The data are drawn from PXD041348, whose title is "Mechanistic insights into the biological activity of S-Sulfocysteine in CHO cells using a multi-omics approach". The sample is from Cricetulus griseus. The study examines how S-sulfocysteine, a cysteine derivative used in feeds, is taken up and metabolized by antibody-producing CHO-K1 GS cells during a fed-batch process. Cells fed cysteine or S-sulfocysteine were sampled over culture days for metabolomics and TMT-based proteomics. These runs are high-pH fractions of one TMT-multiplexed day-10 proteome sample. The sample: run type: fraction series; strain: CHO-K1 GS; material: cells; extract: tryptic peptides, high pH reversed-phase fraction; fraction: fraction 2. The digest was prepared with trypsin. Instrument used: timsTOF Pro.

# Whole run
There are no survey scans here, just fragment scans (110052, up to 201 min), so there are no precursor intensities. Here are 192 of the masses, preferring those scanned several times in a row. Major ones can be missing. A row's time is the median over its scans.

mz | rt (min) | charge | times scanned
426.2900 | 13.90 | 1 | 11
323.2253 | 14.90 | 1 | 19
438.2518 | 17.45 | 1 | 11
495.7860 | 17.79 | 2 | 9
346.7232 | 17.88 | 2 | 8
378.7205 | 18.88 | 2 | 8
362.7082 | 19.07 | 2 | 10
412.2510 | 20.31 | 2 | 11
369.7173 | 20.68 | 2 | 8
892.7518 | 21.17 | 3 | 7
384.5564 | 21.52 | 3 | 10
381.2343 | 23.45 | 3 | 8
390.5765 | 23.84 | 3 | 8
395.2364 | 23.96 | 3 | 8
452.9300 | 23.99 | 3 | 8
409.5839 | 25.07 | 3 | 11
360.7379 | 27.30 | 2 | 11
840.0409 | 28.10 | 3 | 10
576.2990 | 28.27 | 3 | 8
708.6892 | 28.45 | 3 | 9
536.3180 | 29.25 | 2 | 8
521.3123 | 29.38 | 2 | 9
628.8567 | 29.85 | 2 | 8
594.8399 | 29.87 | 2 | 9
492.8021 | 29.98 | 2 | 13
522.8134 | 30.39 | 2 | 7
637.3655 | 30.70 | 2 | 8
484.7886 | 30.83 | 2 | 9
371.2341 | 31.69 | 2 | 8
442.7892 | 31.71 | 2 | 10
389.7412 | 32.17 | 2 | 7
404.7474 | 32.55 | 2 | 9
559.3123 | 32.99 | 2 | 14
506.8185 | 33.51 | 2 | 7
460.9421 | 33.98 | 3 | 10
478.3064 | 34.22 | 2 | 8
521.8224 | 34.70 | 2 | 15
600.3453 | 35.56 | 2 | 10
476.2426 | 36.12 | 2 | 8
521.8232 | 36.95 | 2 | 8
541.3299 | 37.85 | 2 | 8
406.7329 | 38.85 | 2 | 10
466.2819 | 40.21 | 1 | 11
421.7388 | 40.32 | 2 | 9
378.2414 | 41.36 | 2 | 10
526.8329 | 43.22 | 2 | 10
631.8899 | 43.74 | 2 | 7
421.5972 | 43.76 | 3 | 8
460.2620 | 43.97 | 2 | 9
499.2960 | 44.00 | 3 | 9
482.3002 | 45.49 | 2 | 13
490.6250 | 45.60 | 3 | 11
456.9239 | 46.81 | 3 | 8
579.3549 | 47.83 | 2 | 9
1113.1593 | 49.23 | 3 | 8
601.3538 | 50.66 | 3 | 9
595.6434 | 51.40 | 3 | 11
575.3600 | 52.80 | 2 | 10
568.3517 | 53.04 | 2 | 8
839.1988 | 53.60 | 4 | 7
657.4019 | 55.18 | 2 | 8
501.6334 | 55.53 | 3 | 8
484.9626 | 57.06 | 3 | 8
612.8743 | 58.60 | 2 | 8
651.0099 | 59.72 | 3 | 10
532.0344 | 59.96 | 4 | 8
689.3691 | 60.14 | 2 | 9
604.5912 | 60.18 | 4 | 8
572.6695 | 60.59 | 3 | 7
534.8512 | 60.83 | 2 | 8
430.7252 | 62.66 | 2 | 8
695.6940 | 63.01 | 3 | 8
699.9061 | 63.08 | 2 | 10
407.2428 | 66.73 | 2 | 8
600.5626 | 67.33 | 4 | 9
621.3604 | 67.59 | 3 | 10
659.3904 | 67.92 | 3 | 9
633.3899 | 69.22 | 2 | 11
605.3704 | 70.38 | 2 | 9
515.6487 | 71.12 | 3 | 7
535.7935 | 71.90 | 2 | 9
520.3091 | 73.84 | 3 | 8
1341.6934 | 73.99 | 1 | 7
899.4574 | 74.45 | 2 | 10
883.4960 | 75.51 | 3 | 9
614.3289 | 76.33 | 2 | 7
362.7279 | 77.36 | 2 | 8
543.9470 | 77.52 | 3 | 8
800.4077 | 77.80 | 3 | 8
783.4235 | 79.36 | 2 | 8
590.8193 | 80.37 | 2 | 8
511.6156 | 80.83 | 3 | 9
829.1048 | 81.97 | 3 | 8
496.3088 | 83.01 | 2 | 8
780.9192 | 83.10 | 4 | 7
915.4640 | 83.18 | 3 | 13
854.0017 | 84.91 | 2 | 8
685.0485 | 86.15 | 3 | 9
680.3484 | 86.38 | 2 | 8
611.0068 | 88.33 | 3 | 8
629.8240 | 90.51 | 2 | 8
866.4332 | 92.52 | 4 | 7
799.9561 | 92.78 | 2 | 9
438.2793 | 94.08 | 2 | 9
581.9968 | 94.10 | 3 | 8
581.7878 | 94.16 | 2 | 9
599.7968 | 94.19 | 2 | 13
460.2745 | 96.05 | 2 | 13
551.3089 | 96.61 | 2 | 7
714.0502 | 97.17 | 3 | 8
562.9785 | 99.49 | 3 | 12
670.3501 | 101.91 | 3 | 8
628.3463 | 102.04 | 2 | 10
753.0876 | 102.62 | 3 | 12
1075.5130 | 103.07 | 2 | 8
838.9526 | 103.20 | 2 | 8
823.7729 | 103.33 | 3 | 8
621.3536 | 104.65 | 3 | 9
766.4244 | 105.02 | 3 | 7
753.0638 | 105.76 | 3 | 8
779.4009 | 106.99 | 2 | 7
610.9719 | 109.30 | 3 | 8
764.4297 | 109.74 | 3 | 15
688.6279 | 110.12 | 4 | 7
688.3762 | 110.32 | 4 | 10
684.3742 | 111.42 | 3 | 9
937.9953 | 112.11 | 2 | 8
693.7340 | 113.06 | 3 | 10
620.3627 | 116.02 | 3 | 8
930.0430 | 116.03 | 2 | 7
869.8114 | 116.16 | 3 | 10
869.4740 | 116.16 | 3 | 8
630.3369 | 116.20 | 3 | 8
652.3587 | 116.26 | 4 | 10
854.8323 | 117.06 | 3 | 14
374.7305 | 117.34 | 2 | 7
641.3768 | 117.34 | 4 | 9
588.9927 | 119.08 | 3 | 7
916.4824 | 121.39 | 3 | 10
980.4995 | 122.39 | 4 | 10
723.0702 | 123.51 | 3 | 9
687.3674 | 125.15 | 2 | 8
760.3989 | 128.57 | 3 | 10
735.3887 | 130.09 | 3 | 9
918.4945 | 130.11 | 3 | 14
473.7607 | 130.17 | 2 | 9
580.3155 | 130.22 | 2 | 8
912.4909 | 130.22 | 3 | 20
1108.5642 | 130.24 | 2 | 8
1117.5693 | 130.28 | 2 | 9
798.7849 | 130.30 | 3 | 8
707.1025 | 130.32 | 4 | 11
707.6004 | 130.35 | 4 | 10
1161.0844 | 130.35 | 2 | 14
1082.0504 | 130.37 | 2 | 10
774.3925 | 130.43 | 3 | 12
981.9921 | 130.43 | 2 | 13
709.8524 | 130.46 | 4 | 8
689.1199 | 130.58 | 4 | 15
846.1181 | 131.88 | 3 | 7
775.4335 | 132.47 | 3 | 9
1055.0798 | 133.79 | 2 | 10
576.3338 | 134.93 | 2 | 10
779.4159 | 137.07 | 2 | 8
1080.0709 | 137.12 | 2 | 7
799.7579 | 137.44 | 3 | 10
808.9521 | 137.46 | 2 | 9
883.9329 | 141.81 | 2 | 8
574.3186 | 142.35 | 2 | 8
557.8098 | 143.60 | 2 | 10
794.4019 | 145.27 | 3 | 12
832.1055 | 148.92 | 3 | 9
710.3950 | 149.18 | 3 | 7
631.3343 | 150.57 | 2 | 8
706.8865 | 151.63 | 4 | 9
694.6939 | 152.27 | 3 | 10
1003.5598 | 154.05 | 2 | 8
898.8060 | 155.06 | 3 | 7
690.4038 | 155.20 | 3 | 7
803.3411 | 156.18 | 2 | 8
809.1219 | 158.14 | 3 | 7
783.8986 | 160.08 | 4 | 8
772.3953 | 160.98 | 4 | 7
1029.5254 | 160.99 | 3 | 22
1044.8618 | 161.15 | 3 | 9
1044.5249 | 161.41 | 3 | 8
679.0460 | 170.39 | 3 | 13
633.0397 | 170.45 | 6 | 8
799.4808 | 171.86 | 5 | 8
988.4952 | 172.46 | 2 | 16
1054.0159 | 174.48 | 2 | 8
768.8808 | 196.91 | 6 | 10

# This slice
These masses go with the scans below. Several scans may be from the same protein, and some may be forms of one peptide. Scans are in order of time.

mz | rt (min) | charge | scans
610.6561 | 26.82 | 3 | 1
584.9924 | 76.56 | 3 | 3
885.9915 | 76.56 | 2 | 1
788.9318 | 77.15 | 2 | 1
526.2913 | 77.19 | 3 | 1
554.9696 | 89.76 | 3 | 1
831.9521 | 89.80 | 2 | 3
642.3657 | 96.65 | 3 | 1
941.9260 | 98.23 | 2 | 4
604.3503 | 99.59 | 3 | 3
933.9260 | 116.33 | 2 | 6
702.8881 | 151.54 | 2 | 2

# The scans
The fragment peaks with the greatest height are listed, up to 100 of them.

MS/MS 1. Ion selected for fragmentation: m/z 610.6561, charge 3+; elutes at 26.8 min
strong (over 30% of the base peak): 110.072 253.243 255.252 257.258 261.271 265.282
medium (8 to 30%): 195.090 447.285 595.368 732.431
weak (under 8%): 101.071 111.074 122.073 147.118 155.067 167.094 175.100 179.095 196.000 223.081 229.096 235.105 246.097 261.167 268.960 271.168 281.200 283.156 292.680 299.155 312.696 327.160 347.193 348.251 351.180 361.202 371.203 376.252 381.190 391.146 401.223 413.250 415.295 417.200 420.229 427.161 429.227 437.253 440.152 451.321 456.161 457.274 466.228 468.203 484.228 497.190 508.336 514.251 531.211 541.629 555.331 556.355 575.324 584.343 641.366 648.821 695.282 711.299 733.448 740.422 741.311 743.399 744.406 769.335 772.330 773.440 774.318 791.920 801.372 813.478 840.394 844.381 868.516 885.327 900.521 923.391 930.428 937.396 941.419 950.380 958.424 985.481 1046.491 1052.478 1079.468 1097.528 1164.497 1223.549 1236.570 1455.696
Fragment ions: Imm-H (110.072); b2 (447.285); y3 (595.368); y4 (732.431); b4 (641.366); b1 (376.252); Imm-H+i (111.074); b7²⁺ (514.251); b3 (584.343); b3²⁺ (292.680); b6 (930.428); a1 (348.251); a3 (556.355); y6 (900.521); y2 (508.336); y1 (451.321)
Leading candidate: [+304.2071]-AAHGC[+57.0215]EPAHSGK[+304.2071] (99%)
Protein: Transforming, acidic coiled-coil containing protein 1 (Tacc1, A0A8C2LAP1)

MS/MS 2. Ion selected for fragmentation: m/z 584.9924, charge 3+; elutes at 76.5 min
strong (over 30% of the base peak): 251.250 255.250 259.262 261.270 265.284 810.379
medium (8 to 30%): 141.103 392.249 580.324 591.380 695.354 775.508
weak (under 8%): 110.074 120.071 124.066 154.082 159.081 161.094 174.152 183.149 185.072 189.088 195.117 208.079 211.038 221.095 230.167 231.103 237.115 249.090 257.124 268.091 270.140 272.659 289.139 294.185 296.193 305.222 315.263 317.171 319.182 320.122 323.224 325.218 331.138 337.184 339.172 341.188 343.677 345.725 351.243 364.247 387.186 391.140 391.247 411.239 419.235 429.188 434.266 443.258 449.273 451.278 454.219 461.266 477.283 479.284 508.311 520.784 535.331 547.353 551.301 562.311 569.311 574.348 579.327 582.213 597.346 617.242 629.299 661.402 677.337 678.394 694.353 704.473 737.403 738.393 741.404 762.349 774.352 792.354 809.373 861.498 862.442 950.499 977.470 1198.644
Fragment ions: b5 (810.379); y3 (591.380); b4 (695.354); b3 (580.324); b1 (392.249); y5 (775.508); y4 (704.473); b2 (479.284); b2-H2O (461.266); a1 (364.247); y3²⁺ (296.193); b5-H2O (792.354); y3-NH3 (574.348); b4-H2O (677.337); a2 (451.278); b3-H2O (562.311); prec-NH3³⁺ (579.327)
Leading candidate: [+304.2071]-SSTDDPAALGT[-18.0106]K[+304.2071] (90%)
Protein: Transforming, acidic coiled-coil containing protein 1 (Tacc1, A0A8C2LAP1)

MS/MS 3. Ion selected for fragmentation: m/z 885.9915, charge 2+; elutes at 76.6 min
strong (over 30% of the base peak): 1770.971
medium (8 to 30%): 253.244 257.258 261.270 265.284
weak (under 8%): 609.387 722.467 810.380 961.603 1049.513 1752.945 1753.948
Fragment ions: prec (1770.971); b5 (810.380); y7 (961.603); y3 (609.387); b8 (1049.513); y4 (722.467)
Leading candidate: [+304.2071]-SSTDDPAALGTK[+304.2071] (90%)
Protein: Transforming, acidic coiled-coil containing protein 1 (Tacc1, A0A8C2LAP1)

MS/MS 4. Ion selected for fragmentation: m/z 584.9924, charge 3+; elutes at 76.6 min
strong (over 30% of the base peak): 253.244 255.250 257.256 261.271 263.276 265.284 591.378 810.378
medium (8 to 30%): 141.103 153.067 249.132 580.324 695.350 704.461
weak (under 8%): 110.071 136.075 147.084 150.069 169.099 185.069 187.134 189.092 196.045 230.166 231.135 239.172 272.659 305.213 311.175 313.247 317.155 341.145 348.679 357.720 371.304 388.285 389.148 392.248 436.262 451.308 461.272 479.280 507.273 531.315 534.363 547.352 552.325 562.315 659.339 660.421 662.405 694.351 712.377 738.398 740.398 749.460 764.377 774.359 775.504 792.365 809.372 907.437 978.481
Same precursor as scan 2 and at about the same time. The peaks in common include scan 2's b1, b2, b3, b4, b5, y3, y4 and y5.
Fragment ions: b5 (810.378); y3 (591.378); b4 (695.350); y4 (704.461); b3 (580.324); b3-H2O (562.315); b2 (479.280); b6 (907.437); y5 (775.504); b1 (392.248); y2 (534.363); b5-H2O (792.365); b2-H2O (461.272); whole tag (305.213); a3 (552.325); b7 (978.481)
Leading candidate: [+304.2071]-SSTDDPAALGT[-18.0106]K[+304.2071] (90%)
Protein: Transforming, acidic coiled-coil containing protein 1 (Tacc1, A0A8C2LAP1)

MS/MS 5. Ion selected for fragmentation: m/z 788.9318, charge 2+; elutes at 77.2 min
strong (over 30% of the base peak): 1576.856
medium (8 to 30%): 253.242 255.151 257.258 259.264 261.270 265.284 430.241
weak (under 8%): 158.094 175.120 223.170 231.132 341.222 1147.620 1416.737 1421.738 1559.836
Fragment ions: prec (1576.856); y4 (430.241); b8 (1147.620); y1-NH3 (158.094); y1 (175.120)
Leading candidate: [+304.2071]-TGLQLSQDPTGR (60%)
Protein: Phospholipid transfer protein (Pltp, G3H8V4), if the peptide is right

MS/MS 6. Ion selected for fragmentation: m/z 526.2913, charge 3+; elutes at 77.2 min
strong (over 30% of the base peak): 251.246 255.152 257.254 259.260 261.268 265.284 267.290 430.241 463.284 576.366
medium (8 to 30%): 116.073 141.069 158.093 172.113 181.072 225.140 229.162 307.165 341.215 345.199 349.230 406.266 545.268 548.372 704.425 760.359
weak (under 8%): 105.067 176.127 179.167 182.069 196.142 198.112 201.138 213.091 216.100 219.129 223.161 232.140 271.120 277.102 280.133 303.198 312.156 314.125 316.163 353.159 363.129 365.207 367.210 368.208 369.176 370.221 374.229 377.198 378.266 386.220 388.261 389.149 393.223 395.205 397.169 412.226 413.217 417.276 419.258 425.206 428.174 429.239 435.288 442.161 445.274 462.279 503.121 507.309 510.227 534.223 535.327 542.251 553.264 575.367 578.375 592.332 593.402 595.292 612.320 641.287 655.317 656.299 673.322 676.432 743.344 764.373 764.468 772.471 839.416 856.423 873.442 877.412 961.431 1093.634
Fragment ions: b2 (463.284); y4 (430.241); b3 (576.366); y1-NH3 (158.093); a3 (548.372); y7 (760.359); b4 (704.425); b1 (406.266); y5 (545.268); a4 (676.432); y3-NH3 (316.163); y6-NH3 (656.299); y4-NH3 (413.217); y6 (673.322); b2-H2O (445.274); y2 (232.140); a2 (435.288); y8 (873.442); a1 (378.266); y8-NH3 (856.423); y6-H2O (655.317); int SQDP (428.174); y4-H2O (412.226)
Leading candidate: [+304.2071]-TGLQLSQDPTGR (99%)
Protein: Phospholipid transfer protein (Pltp, G3H8V4)

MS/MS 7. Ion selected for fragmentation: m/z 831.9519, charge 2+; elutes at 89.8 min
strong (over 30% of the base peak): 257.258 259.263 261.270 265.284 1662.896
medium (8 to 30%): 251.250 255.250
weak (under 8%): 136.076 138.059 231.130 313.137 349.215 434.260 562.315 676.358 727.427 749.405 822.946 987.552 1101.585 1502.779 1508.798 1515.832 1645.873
Fragment ions: prec (1662.896); b3 (676.358); b7²⁺ (749.405); Imm-Y (136.076); y5 (987.552); prec-H2O²⁺ (822.946); b2 (562.315); y3 (727.427); b1 (434.260); y6 (1101.585)
Leading candidate: [+304.2071]-EQNPYEK[+304.2071]F (90%)
Protein: Pituitary tumor-transforming 1 interacting protein (Pttg1ip, G3H8Z6)

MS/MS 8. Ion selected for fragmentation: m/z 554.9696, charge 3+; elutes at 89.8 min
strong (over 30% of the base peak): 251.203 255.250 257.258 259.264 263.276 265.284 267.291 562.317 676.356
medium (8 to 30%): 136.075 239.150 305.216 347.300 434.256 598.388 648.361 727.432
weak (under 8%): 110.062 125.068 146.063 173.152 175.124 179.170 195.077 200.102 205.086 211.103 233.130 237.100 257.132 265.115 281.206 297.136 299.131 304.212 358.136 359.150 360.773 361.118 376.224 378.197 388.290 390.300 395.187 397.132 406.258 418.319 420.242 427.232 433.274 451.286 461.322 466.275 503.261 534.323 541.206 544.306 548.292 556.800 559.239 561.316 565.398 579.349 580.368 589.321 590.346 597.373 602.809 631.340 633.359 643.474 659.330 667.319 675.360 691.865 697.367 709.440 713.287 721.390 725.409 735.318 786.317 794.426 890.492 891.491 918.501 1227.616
Same neutral mass as scan 7, in a different charge state and at about the same time. The peaks in common include that scan's b1, b2, b3 and y3.
Fragment ions: b3 (676.356); b2 (562.317); Imm-Y (136.075); b1 (434.256); whole tag (305.216); a3 (648.361); y2 (598.388); y3 (727.432); a2 (534.323); b3-NH3 (659.330); a1 (406.258); b2-H2O (544.306); y4 (890.492)
Leading candidate: [+304.2071]-EQNPYEK[+304.2071]F (99%)
Protein: Pituitary tumor-transforming 1 interacting protein (Pttg1ip, G3H8Z6)

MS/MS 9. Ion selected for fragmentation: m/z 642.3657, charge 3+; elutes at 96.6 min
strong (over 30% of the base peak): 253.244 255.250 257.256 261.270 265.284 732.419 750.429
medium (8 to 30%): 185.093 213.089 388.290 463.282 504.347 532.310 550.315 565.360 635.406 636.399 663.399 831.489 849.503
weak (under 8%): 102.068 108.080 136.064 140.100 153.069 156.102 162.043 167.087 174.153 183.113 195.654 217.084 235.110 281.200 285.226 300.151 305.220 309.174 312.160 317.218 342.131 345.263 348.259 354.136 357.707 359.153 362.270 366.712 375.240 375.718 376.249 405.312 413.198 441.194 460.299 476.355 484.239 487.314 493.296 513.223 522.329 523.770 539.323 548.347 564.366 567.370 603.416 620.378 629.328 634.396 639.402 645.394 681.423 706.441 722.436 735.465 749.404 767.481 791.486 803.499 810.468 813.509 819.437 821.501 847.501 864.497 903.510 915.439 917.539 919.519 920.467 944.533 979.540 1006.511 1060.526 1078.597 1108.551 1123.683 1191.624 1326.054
Fragment ions: b5 (750.429); b5-H2O (732.419); b3 (550.315); y3 (636.399); b4 (663.399); b6 (849.503); b6-H2O (831.489); y2 (565.360); b2 (463.282); a4 (635.406); b3-H2O (532.310); y4 (735.465); b1 (376.249); a5 (722.436); a6 (821.501); int PDEVAK[+304.2071] (944.533); int PDE (342.131); int VPDE (441.194); a1 (348.259); y5 (864.497); y6 (979.540); b4-H2O (645.394); int VAK[+304.2071] (603.416)
Leading candidate: [+304.2071]-ASSLSVPDEVAK[+304.2071]N (99%)
Protein: Transforming, acidic coiled-coil containing protein 1 (Tacc1, A0A8C2LAP1)

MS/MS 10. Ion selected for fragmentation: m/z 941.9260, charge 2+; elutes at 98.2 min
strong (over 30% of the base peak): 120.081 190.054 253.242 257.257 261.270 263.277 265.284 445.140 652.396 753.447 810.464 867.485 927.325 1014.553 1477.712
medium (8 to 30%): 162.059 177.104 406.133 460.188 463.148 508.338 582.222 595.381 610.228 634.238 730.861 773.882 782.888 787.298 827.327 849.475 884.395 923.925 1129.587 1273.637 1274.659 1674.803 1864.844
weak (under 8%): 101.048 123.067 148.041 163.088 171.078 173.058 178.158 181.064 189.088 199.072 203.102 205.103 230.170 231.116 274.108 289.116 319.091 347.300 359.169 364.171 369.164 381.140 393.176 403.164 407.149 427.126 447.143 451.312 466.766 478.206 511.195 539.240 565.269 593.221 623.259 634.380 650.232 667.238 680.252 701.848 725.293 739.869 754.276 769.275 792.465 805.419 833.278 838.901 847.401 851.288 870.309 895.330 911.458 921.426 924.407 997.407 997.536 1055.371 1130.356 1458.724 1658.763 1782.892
Fragment ions: y7 (867.485); Imm-F (120.081); y4 (652.396); y6 (810.464); b1 (190.054); y8 (1014.553); y13 (1477.712); b4-H2O (445.140); y5 (753.447); y2 (508.338); y11 (1273.637); b5 (610.228); y14-H2O²⁺ (773.882); b4 (463.148); a5 (582.222); y3 (595.381); a1 (162.059); y9 (1129.587); b3 (406.133); y14²⁺ (782.888); y13-NH3²⁺ (730.861); y7-H2O (849.475); y12-H2O²⁺ (701.848); y6-H2O (792.465); b6 (667.238); b2 (319.091); y15²⁺ (847.401); y8-NH3 (997.536); b10-H2O (1055.371); y15-NH3²⁺ (838.901); b7 (754.276); y4-H2O (634.380); b8-H2O (851.288); y1 (451.312)
Leading candidate: [+42.0106]-M[+15.9949]ESGFGSDFGGTGSGK[+304.2071] (99%)
Protein: Mitochondrial import inner membrane translocase subunit (Timm13, A0A3L7HHK7)

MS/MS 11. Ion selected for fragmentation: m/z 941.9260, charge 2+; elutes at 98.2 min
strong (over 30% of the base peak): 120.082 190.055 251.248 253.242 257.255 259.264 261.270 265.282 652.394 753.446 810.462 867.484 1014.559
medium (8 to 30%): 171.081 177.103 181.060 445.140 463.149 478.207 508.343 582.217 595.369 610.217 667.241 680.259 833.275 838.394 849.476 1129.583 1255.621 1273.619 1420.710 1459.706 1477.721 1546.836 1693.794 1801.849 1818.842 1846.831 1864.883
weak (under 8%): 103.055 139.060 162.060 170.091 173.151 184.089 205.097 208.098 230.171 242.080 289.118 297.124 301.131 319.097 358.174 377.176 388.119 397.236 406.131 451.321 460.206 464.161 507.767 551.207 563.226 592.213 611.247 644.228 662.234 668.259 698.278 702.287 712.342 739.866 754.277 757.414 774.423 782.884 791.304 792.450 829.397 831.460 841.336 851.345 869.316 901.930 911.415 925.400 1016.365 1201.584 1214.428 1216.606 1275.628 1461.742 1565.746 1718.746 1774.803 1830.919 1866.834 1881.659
The same precursor as scan 10 and at about the same time. Recurring here: that scan's y5, y6, y7, y8, y9, y11, y13 and y14²⁺.
Fragment ions: b1 (190.055); Imm-F (120.082); y7 (867.484); y4 (652.394); y6 (810.462); y5 (753.446); y8 (1014.559); b4 (463.149); b4-H2O (445.140); y2 (508.343); y9 (1129.583); y15 (1693.794); y13 (1477.721); y13-H2O (1459.706); b5 (610.217); y3 (595.369); y12 (1420.710); b6 (667.241); y11-H2O (1255.621); y11 (1273.619); y15-H2O²⁺ (838.394); y7-H2O (849.476); int GF-CO (177.103); b3 (406.131); y6-H2O (792.450); b7 (754.277); b3-H2O (388.119); y14²⁺ (782.884); y1 (451.321); y10 (1216.606); b9 (1016.365); a1 (162.060); b5-H2O (592.213); b2 (319.097); int GF (205.097)
Leading candidate: [+42.0106]-M[+15.9949]ESGFGSDFGGTGSGK[+304.2071] (99%)
Protein: Mitochondrial import inner membrane translocase subunit (Timm13, A0A3L7HHK7)

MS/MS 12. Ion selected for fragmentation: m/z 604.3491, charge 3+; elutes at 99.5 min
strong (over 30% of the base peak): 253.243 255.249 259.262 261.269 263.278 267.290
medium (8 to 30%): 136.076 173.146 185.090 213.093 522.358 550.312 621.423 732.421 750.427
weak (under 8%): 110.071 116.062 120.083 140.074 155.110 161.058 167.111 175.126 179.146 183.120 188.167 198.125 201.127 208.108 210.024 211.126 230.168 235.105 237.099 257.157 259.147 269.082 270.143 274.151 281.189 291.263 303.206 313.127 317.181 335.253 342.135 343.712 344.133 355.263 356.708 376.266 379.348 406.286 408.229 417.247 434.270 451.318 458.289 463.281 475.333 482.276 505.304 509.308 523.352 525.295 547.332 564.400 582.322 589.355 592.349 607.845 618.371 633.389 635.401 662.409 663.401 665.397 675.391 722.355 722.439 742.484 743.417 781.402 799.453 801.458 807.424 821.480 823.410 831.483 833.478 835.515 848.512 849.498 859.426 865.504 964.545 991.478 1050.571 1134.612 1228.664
Against scan 9, the neutral mass is about 114.05 Da lighter. Recurring here: that scan's b2, b3, b4, b5 and b6. Moved by the same mass: scan 9's y2 to 451.318 (y1 here), y3 to 522.358 (y2 here), y4 to 621.423 (y3 here), y6 to 865.504 (y5 here).
Fragment ions: b5-H2O (732.421); y2 (522.358); b5 (750.427); b3 (550.312); y3 (621.423); y5 (865.504); b2 (463.281); b4 (663.401); a4 (635.401); b6 (849.498); b6-H2O (831.483); y1 (451.318); a5 (722.439)
Leading candidate: [+304.2071]-ASSLSVPDEVAK[+304.2071] (90%)
Protein: Transforming, acidic coiled-coil containing protein 1 (Tacc1, A0A8C2LAP1)

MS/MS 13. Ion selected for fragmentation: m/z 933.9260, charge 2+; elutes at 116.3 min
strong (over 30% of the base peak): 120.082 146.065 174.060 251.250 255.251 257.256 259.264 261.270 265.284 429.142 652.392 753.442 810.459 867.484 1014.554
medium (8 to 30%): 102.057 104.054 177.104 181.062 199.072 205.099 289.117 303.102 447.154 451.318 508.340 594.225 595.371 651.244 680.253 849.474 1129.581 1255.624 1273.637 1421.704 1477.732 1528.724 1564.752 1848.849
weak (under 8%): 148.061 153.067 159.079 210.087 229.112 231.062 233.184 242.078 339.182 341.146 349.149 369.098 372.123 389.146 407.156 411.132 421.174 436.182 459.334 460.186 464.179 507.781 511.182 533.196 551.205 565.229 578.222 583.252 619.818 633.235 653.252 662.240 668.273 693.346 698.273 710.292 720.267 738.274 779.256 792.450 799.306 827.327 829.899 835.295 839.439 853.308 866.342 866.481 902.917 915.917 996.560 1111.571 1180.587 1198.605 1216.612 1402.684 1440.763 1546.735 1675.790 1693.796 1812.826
Compared with scan 10, the neutral mass is about 16.00 Da lighter. The peaks in common include scan 10's y4, y5, y6, y7, y8, y9, y11 and y13. Shifted by that mass: scan 10's b1 to 174.060, b4 to 447.154, b5 to 594.225, b6 to 651.244, b7 to 738.274.
Fragment ions: Imm-F (120.082); y7 (867.484); y4 (652.392); y6 (810.459); a1 (146.065); b4-H2O (429.142); b1 (174.060); y8 (1014.554); y5 (753.442); y11 (1273.637); y2 (508.340); int GF-CO (177.104); b4 (447.154); b5 (594.225); y3 (595.371); y9 (1129.581); int GF (205.099); Imm-M (104.054); b6 (651.244); y11-H2O (1255.624); y13 (1477.732); y14 (1564.752); y1 (451.318); b2 (303.102); y7-H2O (849.474); b3-H2O (372.123); y15 (1693.796); int FGSD (407.156); b7 (738.274); y10 (1216.612); y6-H2O (792.450); b8-H2O (835.295); y12-H2O (1402.684); b6-H2O (633.235); y9-H2O (1111.571); y14-H2O (1546.735); y15-H2O (1675.790); b7-H2O (720.267); y8²⁺ (507.781); int SGFG (349.149); int ESGF (421.174); y10-H2O (1198.605); b8 (853.308)
Leading candidate: [+42.0106]-MESGFGSDFGGTGSGK[+304.2071] (99%)
Protein: Mitochondrial import inner membrane translocase subunit (Timm13, A0A3L7HHK7)

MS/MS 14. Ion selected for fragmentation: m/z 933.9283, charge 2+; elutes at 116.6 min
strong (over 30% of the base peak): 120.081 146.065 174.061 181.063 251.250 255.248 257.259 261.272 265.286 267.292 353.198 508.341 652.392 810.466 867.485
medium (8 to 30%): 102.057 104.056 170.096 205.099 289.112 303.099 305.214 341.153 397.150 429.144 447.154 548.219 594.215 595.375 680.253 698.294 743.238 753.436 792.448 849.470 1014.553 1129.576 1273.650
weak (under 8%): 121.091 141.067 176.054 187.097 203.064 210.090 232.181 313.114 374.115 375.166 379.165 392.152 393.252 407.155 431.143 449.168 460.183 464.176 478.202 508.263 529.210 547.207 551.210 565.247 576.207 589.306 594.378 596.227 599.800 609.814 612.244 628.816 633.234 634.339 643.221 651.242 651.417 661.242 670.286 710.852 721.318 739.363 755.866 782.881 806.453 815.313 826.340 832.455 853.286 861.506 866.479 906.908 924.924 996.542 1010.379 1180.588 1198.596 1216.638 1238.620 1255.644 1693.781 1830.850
The same precursor as scan 13 and at about the same time. Recurring here: scan 13's y3, y4, y5, y6, y7, y8, y9 and y15.
Fragment ions: Imm-F (120.081); y7 (867.485); y4 (652.392); y6 (810.466); a1 (146.065); b1 (174.061); y2 (508.341); b4-H2O (429.144); y9 (1129.576); b5 (594.215); y3 (595.375); y5 (753.436); y8 (1014.553); b4 (447.154); y7-H2O (849.470); y6-H2O (792.448); b2 (303.099); whole tag (305.214); y13²⁺ (739.363); y8-H2O (996.542); y15 (1693.781); y12²⁺ (710.852); prec-H2O²⁺ (924.924); b5-H2O (576.207); b6 (651.242); b6-H2O (633.234); int SD (203.064); y10-H2O (1198.596); int FGSD (407.155); y10-H2O²⁺ (599.800); y14²⁺ (782.881)
Leading candidate: [+42.0106]-MESGFGSDFGGTGSGK[+304.2071] (99%)
Protein: Mitochondrial import inner membrane translocase subunit (Timm13, A0A3L7HHK7)

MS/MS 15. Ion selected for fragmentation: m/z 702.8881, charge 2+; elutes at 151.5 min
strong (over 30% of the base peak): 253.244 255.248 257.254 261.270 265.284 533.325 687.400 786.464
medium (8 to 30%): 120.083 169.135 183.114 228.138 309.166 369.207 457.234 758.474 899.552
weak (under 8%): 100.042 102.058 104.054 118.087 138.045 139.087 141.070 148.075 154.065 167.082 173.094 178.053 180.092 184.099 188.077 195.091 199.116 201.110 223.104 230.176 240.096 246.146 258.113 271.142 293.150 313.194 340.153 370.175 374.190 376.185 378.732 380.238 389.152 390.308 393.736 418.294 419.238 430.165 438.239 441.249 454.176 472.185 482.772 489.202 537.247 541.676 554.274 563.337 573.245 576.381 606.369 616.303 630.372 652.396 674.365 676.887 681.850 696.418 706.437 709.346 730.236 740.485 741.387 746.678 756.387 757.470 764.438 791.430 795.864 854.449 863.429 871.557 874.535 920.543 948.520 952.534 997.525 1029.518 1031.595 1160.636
Fragment ions: b5 (786.464); b4 (687.400); b2 (533.325); b6 (899.552); a5 (758.474); Imm-M (104.054); y1 (118.087); b1 (418.294); a1 (390.308); int MEQ (389.152); b3 (630.372); y8-H2O (854.449); y4-NH3 (489.202); y2 (246.146); a6 (871.557)
Leading candidate: [+304.2071]-LDPGVIMEQV (99%)
Protein: Mitochondrial import inner membrane translocase subunit (Timm13, A0A3L7HHK7)

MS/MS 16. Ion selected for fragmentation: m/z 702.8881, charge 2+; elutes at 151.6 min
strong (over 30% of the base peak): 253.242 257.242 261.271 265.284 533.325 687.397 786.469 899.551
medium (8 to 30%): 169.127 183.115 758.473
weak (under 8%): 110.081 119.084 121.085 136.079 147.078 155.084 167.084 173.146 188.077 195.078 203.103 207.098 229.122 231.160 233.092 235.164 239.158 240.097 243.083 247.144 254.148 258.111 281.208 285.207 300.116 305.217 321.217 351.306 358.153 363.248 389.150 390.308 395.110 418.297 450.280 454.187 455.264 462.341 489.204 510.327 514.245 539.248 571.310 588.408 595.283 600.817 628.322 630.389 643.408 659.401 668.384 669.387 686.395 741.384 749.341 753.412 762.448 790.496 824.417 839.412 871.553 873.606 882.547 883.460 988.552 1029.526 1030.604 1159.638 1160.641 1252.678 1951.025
The same precursor as scan 15 and at about the same time. The peaks in common include that scan's b1, b2, b4, b5 and b6.
Fragment ions: b5 (786.469); b4 (687.397); b6 (899.551); b2 (533.325); a5 (758.473); y2-NH3 (229.122); b7 (1030.604); b1 (418.297); b3 (630.389); int PGV (254.148); int EQ (258.111); int EQ-H2O (240.097); b8+i (1160.641); b4-H2O (669.387); b8 (1159.638); y4-NH3 (489.204); int MEQ (389.150); whole tag (305.217); a6 (871.553); a4 (659.401); a1 (390.308)
Leading candidate: [+304.2071]-LDPGVIMEQV (99%)
Protein: Mitochondrial import inner membrane translocase subunit (Timm13, A0A3L7HHK7)

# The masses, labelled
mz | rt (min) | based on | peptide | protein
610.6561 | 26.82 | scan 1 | [+304.2071]-AAHGC[+57.0215]EPAHSGK[+304.2071] | Tacc1
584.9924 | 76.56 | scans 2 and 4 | [+304.2071]-SSTDDPAALGT[-18.0106]K[+304.2071] | Tacc1
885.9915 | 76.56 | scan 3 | [+304.2071]-SSTDDPAALGTK[+304.2071] | Tacc1
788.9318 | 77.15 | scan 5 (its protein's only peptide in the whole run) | [+304.2071]-TGLQLSQDPTGR (uncertain) | Pltp, if the peptide is right (rests on one peptide)
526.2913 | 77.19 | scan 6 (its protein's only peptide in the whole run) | [+304.2071]-TGLQLSQDPTGR | Pltp (rests on one peptide)
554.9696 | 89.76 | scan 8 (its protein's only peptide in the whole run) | [+304.2071]-EQNPYEK[+304.2071]F | Pttg1ip (rests on one peptide)
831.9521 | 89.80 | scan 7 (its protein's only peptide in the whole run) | [+304.2071]-EQNPYEK[+304.2071]F | Pttg1ip (rests on one peptide)
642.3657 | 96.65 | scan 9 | [+304.2071]-ASSLSVPDEVAK[+304.2071]N | Tacc1
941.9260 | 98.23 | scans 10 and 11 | [+42.0106]-M[+15.9949]ESGFGSDFGGTGSGK[+304.2071] | Timm13
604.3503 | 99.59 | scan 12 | [+304.2071]-ASSLSVPDEVAK[+304.2071] | Tacc1
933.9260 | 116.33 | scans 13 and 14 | [+42.0106]-MESGFGSDFGGTGSGK[+304.2071] | Timm13
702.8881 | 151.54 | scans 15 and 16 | [+304.2071]-LDPGVIMEQV | Timm13

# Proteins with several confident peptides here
- Scans 1, 2, 3, 4, 9 and 12: 4 peptides of Transforming, acidic coiled-coil containing protein 1 (Tacc1, A0A8C2LAP1). These scans cover residues 159-182 and 258-270 of its 769 residues.
- Scans 10, 11, 13, 14, 15 and 16: 2 peptides of Mitochondrial import inner membrane translocase subunit (Timm13, A0A3L7HHK7). These scans cover residues 1-26 of its 95 residues.